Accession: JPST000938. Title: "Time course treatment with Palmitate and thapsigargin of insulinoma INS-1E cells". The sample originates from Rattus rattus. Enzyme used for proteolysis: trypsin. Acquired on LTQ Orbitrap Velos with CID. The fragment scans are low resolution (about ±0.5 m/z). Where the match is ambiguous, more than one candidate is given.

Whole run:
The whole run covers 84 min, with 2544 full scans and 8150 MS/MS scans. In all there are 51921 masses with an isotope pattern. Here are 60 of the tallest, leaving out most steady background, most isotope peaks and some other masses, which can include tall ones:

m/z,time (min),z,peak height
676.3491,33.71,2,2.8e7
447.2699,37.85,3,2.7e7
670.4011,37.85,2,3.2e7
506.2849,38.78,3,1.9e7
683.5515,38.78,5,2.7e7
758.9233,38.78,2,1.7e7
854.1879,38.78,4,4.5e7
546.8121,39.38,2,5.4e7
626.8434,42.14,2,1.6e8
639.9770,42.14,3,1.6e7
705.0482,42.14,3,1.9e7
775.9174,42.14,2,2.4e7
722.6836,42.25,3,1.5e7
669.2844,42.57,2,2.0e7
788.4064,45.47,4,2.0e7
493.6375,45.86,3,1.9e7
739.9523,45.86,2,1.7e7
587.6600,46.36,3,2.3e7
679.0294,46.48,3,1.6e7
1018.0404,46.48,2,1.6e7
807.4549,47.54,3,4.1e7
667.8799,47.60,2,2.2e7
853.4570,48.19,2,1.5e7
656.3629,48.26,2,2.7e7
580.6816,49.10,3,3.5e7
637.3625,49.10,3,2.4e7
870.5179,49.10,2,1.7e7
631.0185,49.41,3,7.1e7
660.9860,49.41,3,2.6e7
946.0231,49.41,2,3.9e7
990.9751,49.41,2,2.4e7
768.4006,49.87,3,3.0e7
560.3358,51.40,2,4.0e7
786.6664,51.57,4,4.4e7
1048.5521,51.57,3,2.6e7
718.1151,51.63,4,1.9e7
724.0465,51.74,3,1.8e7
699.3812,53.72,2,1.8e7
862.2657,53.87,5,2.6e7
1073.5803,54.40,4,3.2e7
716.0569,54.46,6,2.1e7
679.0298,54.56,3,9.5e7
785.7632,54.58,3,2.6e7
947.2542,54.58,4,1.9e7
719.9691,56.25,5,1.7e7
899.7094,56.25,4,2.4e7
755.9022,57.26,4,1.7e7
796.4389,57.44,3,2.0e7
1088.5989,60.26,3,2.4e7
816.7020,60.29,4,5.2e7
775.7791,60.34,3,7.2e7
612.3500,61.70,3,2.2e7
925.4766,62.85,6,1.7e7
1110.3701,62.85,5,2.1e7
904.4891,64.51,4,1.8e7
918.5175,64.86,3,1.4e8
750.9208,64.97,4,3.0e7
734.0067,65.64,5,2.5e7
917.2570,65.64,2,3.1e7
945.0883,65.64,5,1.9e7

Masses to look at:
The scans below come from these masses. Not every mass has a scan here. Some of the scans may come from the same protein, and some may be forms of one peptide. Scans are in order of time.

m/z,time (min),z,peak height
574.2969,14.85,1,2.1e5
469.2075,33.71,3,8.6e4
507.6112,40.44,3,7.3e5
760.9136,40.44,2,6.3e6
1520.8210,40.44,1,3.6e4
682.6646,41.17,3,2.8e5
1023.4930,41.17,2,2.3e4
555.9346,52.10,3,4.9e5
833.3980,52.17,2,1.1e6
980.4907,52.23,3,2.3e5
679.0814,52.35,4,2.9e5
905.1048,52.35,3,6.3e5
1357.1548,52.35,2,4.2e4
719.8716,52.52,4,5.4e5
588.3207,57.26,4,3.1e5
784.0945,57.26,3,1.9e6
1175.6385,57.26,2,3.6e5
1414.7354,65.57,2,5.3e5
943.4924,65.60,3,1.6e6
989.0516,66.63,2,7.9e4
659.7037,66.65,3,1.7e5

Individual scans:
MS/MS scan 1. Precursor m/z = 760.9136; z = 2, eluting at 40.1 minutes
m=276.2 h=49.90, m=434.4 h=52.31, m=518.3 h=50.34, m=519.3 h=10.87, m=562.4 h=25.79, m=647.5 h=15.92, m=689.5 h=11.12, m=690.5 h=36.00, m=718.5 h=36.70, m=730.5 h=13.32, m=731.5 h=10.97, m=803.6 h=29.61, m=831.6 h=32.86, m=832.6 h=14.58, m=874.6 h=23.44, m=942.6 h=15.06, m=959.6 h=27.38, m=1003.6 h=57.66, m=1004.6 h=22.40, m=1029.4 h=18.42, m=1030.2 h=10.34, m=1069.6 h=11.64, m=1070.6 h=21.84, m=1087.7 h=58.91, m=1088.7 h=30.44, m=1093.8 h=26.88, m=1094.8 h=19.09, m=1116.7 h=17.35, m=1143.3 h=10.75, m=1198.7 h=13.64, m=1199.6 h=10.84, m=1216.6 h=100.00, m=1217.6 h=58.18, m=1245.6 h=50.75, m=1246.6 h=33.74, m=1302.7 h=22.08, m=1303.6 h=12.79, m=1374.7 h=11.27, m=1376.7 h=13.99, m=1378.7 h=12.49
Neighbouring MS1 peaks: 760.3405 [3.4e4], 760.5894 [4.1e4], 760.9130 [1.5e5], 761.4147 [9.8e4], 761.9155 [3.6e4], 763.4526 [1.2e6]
Proposed sequence: (itraq8)-EQQLAEIETR
Certainty: very high, 99%
Identified fragments:
y2	276.2
y4	518.3
y5	647.5
y6	718.5
y7	831.6
y8	959.6
y9	1087.7
b1	434.4
b2	562.4
b3	690.5
b4	803.6
b5	874.6
b6	1003.6
b7	1116.7
b8	1245.6
y8-17	942.6
y9-18	1069.6
y9-17	1070.6
y4 M+1	519.3
y7 M+1	832.6
b6 M+1	1004.6
y9 M+1	1088.7
b8 M+1	1246.6

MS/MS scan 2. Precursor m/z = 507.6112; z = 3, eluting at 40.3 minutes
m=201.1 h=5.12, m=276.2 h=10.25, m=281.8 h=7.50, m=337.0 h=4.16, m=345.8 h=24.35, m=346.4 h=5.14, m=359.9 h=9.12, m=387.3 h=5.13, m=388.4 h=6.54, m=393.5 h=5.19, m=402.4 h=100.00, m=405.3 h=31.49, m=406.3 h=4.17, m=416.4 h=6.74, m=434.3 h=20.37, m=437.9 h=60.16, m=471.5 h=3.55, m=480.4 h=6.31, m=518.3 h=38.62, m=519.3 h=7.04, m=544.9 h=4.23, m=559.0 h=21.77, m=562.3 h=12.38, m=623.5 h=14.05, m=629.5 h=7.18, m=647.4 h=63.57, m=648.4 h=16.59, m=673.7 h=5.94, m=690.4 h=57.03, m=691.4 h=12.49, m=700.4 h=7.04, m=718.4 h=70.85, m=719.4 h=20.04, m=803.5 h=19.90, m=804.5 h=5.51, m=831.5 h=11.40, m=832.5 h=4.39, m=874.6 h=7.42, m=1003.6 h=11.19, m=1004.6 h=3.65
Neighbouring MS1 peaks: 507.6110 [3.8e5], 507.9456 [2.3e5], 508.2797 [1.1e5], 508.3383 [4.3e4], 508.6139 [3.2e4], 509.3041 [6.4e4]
The same neutral mass as scan 1, in a different charge state and at about the same time. Recurring here: scan 1's b4, b5, b6, y2, y4, y5, y6 and y7.
Proposed sequence: (itraq8)-EQQLAEIETR
Certainty: very high, 99%
Identified fragments:
y2	276.2
y3	405.3
y4	518.3
y5	647.4
y6	718.4
y6^2	359.9
y7	831.5
y7^2	416.4
y8^2	480.4
b1	434.3
b2	562.3
b3	690.4
b3^2	345.8
b4	803.5
b4^2	402.4
b5	874.6
b5^2	437.9
b6	1003.6
b7^2	559.0
b8^2	623.5
y3-18	387.3
y5-18	629.5
y6-18	700.4
y8-18^2	471.5
y4 M+1	519.3
y5 M+1	648.4
b3 M+1	691.4
y6 M+1	719.4
b4 M+1	804.5
y7 M+1	832.5
b6 M+1	1004.6

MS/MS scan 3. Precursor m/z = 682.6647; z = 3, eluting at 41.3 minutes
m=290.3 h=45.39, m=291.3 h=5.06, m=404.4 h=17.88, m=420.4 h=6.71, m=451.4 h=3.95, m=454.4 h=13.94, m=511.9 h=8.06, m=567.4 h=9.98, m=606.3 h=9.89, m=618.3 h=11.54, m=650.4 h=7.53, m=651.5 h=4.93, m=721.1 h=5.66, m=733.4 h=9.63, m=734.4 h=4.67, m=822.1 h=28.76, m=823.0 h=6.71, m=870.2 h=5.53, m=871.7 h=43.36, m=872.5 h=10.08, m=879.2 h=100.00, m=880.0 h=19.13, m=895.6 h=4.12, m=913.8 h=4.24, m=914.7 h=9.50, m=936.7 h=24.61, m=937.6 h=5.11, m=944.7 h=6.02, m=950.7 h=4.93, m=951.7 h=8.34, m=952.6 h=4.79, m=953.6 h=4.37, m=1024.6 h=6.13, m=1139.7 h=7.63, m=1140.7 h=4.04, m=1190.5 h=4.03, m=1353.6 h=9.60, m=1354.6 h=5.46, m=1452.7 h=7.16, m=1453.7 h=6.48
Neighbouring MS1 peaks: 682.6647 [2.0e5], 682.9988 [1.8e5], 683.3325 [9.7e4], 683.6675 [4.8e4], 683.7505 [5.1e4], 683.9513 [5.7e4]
Proposed sequence: (itraq8)-VYTLNEDRQW(diox)DDR
Certainty: high, 85%
Not ruled out: something unlisted - very low, 15%
Identified fragments:
y2	290.3
y6^2	454.4
y7^2	511.9
y12^2	822.1
b1	404.4
b2	567.4
b5	895.6
b6	1024.6
b7	1139.7
b11^2	879.2
b12^2	936.7
y4-17	606.3
y5-18	733.4
b3-18	650.4
b7 M+1	1140.7

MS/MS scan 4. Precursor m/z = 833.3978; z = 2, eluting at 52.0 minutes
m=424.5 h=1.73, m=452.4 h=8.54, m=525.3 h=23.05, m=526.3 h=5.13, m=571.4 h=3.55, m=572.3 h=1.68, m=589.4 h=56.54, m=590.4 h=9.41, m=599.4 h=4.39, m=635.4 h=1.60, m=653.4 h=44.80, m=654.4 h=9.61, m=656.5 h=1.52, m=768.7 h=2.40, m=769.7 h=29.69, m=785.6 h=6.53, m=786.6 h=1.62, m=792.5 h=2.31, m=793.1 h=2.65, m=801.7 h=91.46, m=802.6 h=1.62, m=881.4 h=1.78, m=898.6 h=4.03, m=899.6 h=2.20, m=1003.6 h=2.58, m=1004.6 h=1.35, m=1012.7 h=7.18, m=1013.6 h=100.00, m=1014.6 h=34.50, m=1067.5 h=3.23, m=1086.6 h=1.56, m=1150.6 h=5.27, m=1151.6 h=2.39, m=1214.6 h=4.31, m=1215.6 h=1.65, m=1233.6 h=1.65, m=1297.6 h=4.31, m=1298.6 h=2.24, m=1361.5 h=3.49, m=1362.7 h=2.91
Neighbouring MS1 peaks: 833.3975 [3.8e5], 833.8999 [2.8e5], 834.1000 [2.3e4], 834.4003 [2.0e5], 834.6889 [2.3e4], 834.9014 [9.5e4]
Proposed sequence: (itraq8)-FFGEIDPSM(ox)M(ox)R
Certainty: very high, 99%
Identified fragments:
y5	653.4
y9	1067.5
y10	1214.6
b1	452.4
b2	599.4
b3	656.5
b4	785.6
b5	898.6
b6	1013.6
y5-18	635.4
y9-18^2	525.3
a2	571.4
y5 M+1	654.4
b4 M+1	786.6
b5 M+1	899.6
b6 M+1	1014.6
y10 M+1	1215.6

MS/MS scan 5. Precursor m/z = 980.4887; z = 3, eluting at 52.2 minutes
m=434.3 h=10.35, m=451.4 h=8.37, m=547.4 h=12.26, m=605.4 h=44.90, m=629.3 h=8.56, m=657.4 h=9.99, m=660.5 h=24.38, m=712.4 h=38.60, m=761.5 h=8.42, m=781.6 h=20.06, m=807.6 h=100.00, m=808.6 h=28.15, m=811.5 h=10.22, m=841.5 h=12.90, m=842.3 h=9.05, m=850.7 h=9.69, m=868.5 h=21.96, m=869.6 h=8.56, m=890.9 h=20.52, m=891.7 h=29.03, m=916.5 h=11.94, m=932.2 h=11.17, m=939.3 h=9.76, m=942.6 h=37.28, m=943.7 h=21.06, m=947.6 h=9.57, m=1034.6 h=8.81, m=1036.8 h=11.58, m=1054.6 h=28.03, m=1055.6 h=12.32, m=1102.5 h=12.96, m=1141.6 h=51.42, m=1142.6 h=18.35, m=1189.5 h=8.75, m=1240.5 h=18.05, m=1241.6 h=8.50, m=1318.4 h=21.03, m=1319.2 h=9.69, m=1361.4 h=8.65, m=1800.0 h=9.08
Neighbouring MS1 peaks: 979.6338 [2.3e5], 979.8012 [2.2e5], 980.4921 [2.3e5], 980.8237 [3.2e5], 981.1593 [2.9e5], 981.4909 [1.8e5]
Proposed sequence: (itraq8)-ELLFYPPSM(ox)EATVSGESC(cam)P(ox)GK(itraq8)
Certainty: low, 50%
Not ruled out: (itraq8)-ELLFYP(ox)PSMEATVSGESC(cam)P(ox)GK(itraq8) - very low, 10%; (itraq8)-ELLFYPP(ox)SMEATVSGESC(cam)P(ox)GK(itraq8) - very low, 10%; something unlisted - very low, 30%
Positional isomers that this scan does not fully resolve.
Identified fragments, assuming the first:
y1	451.4
y4	781.6
y5	868.5
y7	1054.6
y8	1141.6
y9	1240.5
b1	434.3
b2	547.4
b3	660.5
b4	807.6
b12^2	850.7
b16^2	1036.8
b12-18^2	841.5
a5	942.6
b4 M+1	808.6
y5 M+1	869.6
y7 M+1	1055.6
y8 M+1	1142.6
y9 M+1	1241.6

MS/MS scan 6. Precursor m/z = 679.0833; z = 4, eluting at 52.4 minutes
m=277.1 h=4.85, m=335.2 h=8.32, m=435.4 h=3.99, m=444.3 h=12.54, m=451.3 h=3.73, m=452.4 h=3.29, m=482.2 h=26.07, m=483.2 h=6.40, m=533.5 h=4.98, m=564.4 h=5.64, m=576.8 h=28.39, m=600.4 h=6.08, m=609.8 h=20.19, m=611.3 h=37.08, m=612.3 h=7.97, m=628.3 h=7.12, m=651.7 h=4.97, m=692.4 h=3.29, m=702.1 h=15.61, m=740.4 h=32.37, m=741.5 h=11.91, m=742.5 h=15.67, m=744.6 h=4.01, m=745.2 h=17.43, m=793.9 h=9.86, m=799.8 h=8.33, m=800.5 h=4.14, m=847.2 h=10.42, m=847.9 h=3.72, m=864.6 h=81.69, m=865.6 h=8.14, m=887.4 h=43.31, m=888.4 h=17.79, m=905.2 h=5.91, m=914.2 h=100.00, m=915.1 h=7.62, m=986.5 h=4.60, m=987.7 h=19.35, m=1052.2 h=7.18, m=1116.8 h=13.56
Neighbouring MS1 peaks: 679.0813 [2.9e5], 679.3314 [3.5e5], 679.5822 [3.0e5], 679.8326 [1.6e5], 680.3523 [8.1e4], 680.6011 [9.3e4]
Proposed sequence: (itraq8)-EK(itraq8)M(ox)NQVEDEVFEEFC(cam)R
Certainty: very high, 99%
Identified fragments:
y2	335.2
y3	482.2
y4	611.3
y5	740.4
y6	887.4
y6^2	444.3
y7	986.5
y12^2	793.9
b4^2	564.4
b7^2	742.5
b8^2	799.8
b9^2	864.6
b10^2	914.2
b11^2	987.7
b12^2	1052.2
b13^2	1116.8
b10-18^2	905.2
y3 M+1	483.2
y4 M+1	612.3
y5 M+1	741.5
y6 M+1	888.4

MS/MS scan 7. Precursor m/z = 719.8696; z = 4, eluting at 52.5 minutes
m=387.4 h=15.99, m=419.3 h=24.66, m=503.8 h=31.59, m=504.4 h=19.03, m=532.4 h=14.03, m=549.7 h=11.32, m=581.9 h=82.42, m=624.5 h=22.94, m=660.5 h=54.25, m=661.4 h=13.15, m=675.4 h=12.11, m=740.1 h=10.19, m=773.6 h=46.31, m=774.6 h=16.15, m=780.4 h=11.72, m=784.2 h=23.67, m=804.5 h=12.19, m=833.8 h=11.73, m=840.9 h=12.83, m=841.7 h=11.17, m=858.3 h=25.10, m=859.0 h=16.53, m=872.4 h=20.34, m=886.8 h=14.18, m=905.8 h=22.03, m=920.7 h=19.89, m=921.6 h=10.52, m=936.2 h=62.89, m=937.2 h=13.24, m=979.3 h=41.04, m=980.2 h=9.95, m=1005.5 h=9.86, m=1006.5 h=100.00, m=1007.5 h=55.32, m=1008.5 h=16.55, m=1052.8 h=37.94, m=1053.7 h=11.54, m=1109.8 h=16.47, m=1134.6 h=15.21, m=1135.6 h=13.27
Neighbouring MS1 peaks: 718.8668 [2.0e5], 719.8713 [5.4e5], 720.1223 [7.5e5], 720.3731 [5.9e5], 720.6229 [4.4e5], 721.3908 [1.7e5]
Proposed sequence: (itraq8)-NLQLFM(ox)ENK(itraq8)QPEDDLFDR
Certainty: very high, 99%
Identified fragments:
y6	780.4
y8	1006.5
y8^2	503.8
y9	1134.6
y10^2	784.2
y11^2	840.9
y12^2	905.8
y13^2	979.3
y14^2	1052.8
y15^3	740.1
b1	419.3
b2	532.4
b3	660.5
b4	773.6
b5	920.7
b9^2	872.4
b10^2	936.2
a2	504.4
b3 M+1	661.4
b4 M+1	774.6
b5 M+1	921.6
y8 M+1	1007.5
y9 M+1	1135.6

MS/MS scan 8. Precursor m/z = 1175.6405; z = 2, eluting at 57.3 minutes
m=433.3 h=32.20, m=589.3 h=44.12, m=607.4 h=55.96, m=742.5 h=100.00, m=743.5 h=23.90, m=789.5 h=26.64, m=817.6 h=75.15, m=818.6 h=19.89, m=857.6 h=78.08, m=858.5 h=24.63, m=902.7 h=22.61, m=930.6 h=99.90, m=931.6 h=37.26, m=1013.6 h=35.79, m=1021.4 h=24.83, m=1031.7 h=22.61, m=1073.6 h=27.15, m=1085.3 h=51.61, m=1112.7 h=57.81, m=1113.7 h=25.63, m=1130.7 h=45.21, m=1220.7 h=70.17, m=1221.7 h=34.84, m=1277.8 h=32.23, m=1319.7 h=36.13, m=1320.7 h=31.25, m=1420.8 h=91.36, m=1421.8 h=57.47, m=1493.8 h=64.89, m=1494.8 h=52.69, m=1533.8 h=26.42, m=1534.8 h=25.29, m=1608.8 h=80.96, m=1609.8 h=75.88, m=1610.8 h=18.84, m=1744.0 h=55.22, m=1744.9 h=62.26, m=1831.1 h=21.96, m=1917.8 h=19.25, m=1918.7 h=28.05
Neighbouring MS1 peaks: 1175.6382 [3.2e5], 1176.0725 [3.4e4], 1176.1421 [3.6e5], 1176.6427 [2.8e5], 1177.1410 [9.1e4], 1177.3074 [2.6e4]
Proposed sequence: (itraq8)-GASSPLITVFTDDK(itraq8)GAY
Certainty: very high, 99%
Identified fragments:
y4	742.5
y5	857.6
y7	1073.6
y8	1220.7
y9	1319.7
y10	1420.8
y11	1533.8
y13	1744.0
y14	1831.1
b2	433.3
b4	607.4
b6	817.6
b7	930.6
b8	1031.7
b9	1130.7
b10	1277.8
b12	1493.8
b13	1608.8
b14^2	1021.4
b16^2	1085.3
b4-18	589.3
b8-18	1013.6
b9-18	1112.7
a6	789.5
a7	902.7
y4 M+1	743.5
b6 M+1	818.6
y5 M+1	858.5
b7 M+1	931.6
b9-18 M+1	1113.7
y8 M+1	1221.7
y9 M+1	1320.7
y10 M+1	1421.8
b12 M+1	1494.8
y11 M+1	1534.8
b13 M+1	1609.8
y13 M+1	1744.9

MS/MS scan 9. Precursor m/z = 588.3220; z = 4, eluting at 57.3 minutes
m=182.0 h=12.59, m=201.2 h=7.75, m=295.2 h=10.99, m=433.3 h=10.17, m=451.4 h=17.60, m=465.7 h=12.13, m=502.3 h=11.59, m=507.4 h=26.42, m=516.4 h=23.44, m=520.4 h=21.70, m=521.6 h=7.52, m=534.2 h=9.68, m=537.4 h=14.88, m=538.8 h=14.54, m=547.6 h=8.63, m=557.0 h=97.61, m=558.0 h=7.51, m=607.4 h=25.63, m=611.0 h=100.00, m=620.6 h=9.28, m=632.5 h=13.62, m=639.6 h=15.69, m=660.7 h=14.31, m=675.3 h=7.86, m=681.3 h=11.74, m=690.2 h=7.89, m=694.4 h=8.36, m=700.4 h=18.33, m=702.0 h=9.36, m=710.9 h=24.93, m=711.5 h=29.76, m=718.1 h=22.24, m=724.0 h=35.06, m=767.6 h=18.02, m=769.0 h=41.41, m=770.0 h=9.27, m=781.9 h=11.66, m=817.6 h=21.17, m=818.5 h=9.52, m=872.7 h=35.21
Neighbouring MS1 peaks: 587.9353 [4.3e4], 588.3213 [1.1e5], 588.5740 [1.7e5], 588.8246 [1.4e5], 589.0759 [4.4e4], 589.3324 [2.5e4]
Same neutral mass as scan 8, at another charge and at about the same time. Shared peaks include that scan's b2, b4 and b6.
Proposed sequence: (itraq8)-GASSPLITVFTDDK(itraq8)GAY
Certainty: very high, 99%
Identified fragments:
y1	182.0
y7^2	537.4
y8^2	611.0
y9^2	660.7
y10^2	710.9
y11^2	767.6
y13^2	872.7
b2	433.3
b3	520.4
b4	607.4
b6	817.6
b8^2	516.4
b10^2	639.6
b11^2	690.2
b3-18	502.3
b8-18^2	507.4
b9-18^2	557.0
b3 M+1	521.6
b6 M+1	818.5

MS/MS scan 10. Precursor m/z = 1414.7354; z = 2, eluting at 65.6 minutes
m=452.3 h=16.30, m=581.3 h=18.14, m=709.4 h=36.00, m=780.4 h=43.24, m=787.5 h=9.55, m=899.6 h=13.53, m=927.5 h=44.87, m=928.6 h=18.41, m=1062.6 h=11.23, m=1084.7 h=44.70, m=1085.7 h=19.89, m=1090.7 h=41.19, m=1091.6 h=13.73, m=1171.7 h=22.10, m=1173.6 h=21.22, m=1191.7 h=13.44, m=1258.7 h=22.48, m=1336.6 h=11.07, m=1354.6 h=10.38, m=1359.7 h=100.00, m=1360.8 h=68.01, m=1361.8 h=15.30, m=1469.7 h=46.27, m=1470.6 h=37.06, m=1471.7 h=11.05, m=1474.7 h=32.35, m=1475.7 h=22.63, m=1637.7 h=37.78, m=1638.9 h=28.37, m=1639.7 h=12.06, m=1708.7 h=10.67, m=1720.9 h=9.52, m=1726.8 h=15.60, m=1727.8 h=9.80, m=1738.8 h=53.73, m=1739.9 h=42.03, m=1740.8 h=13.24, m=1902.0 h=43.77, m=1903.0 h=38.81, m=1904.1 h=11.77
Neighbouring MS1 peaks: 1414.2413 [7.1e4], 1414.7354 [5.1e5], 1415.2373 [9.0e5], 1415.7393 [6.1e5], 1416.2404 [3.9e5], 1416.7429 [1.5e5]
Proposed sequence: (itraq8)-FEQAFYTYDTSSPSILTLTAIR
Certainty: very high, 99%
Identified fragments:
y7	787.5
y10	1084.7
y11	1171.7
y12	1258.7
y13	1359.7
y14	1474.7
y15	1637.7
y16	1738.8
y17	1902.0
b1	452.3
b2	581.3
b3	709.4
b4	780.4
b5	927.5
b6	1090.7
b7	1191.7
b8	1354.6
b9	1469.7
y16-18	1720.9
b7-18	1173.6
b8-18	1336.6
b12-18	1726.8
a5	899.6
a6	1062.6
b5 M+1	928.6
y10 M+1	1085.7
b6 M+1	1091.6
y13 M+1	1360.8
b9 M+1	1470.6
y14 M+1	1475.7
y15 M+1	1638.9
b12-18 M+1	1727.8
y16 M+1	1739.9
y17 M+1	1903.0

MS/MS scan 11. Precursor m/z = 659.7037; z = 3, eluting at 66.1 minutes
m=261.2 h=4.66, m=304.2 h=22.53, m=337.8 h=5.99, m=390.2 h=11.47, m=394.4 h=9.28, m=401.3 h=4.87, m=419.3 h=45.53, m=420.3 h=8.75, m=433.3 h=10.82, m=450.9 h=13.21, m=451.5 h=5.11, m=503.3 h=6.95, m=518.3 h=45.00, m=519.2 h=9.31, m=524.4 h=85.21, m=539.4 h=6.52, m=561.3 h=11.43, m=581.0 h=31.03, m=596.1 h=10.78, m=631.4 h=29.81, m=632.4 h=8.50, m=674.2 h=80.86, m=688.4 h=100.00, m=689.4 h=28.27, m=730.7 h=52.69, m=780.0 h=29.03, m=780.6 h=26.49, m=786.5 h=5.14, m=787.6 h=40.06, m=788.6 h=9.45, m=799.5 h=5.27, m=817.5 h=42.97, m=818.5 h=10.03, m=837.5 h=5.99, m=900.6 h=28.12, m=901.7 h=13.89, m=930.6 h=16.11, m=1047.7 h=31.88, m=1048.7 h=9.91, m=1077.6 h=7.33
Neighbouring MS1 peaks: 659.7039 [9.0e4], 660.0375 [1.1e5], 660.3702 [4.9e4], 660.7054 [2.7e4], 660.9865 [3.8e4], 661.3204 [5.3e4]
Proposed sequence: (itraq8)-QQLLLM(ox)LEGLVDER
Certainty: very high, 99%
Identified fragments:
y2	304.2
y3	419.3
y4	518.3
y5	631.4
y6	688.4
y7	817.5
y8	930.6
y9	1077.6
y9^2	539.4
y10^2	596.1
b1	433.3
b2	561.3
b3^2	337.8
b4	787.6
b4^2	394.4
b5	900.6
b5^2	450.9
b6	1047.7
b6^2	524.4
b7^2	581.0
b9^2	674.2
b10^2	730.7
b11^2	780.0
b12^2	837.5
y3-18	401.3
y7-18	799.5
y3 M+1	420.3
y4 M+1	519.2
y5 M+1	632.4
y6 M+1	689.4
b4 M+1	788.6
y7 M+1	818.5
b5 M+1	901.7
b6 M+1	1048.7

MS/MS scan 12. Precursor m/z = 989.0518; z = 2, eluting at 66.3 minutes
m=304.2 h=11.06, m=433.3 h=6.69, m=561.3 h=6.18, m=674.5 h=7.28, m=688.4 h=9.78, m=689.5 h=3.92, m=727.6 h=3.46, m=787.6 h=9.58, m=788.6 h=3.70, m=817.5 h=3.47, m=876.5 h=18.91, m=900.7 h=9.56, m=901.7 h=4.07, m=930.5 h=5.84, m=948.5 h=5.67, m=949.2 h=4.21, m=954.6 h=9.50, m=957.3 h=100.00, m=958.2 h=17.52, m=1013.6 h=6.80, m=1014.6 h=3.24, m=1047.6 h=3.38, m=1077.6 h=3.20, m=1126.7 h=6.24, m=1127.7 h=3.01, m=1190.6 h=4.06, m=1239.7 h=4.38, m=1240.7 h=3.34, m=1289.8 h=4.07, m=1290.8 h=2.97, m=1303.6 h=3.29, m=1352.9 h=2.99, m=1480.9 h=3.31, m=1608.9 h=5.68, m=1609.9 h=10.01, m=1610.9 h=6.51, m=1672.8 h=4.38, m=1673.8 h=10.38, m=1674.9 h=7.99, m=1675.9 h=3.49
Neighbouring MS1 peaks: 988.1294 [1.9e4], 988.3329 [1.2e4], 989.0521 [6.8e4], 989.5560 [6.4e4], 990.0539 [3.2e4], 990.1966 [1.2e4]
Same neutral mass as scan 11, in a different charge state and at about the same time. Recurring here: that scan's b4, b5, b6, y2, y6, y7, y8 and y9.
Proposed sequence: (itraq8)-QQLLLM(ox)LEGLVDER
Certainty: very high, 99%
Identified fragments:
y2	304.2
y6	688.4
y7	817.5
y8	930.5
y9	1077.6
y10	1190.6
y11	1303.6
b1	433.3
b2	561.3
b3	674.5
b4	787.6
b5	900.7
b6	1047.6
b8	1289.8
b12	1673.8
y6 M+1	689.5
b4 M+1	788.6
b5 M+1	901.7
b8 M+1	1290.8
b12 M+1	1674.9

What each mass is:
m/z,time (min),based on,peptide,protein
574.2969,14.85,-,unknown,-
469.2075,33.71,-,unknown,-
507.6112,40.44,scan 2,(itraq8)-EQQLAEIETR,Nomo1
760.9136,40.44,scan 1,(itraq8)-EQQLAEIETR,Nomo1
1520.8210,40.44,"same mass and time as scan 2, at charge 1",(itraq8)-EQQLAEIETR,Nomo1
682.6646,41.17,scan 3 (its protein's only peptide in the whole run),(itraq8)-VYTLNEDRQW(diox)DDR,Ppp4r3a (rests on one peptide)
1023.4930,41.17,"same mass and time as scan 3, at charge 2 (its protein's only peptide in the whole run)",(itraq8)-VYTLNEDRQW(diox)DDR,Ppp4r3a (rests on one peptide)
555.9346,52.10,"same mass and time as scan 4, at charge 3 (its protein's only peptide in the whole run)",(itraq8)-FFGEIDPSM(ox)M(ox)R,Cacna2d1 (rests on one peptide)
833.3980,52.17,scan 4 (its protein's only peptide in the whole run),(itraq8)-FFGEIDPSM(ox)M(ox)R,Cacna2d1 (rests on one peptide)
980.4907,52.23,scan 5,(itraq8)-ELLFYPPSM(ox)EATVSGESC(cam)P(ox)GK(itraq8) (only a guess),"Nomo1, if the peptide is right"
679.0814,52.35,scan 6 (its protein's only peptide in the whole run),(itraq8)-EK(itraq8)M(ox)NQVEDEVFEEFC(cam)R,Smc1a (rests on one peptide)
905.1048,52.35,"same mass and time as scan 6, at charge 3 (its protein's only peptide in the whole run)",(itraq8)-EK(itraq8)M(ox)NQVEDEVFEEFC(cam)R,Smc1a (rests on one peptide)
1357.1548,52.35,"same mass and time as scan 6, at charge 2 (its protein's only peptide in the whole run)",(itraq8)-EK(itraq8)M(ox)NQVEDEVFEEFC(cam)R,Smc1a (rests on one peptide)
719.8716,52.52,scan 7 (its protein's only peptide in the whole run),(itraq8)-NLQLFM(ox)ENK(itraq8)QPEDDLFDR,Top1 (rests on one peptide)
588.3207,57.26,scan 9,(itraq8)-GASSPLITVFTDDK(itraq8)GAY,Nomo1
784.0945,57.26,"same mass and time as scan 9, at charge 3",(itraq8)-GASSPLITVFTDDK(itraq8)GAY,Nomo1
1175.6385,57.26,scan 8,(itraq8)-GASSPLITVFTDDK(itraq8)GAY,Nomo1
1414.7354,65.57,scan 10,(itraq8)-FEQAFYTYDTSSPSILTLTAIR,Nomo1
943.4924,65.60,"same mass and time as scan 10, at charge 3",(itraq8)-FEQAFYTYDTSSPSILTLTAIR,Nomo1
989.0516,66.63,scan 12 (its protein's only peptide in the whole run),(itraq8)-QQLLLM(ox)LEGLVDER,Pde4dip (rests on one peptide)
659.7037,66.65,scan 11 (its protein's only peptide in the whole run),(itraq8)-QQLLLM(ox)LEGLVDER,Pde4dip (rests on one peptide)

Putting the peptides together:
- Scans 1, 2, 8, 9 and 10: 3 peptides of Nodal modulator 1 (Nomo1, D3ZSA9, Rattus norvegicus). These scans cover residues 636-657, 700-709 and 814-830 of its 1230 residues. Scan 5 may belong here too.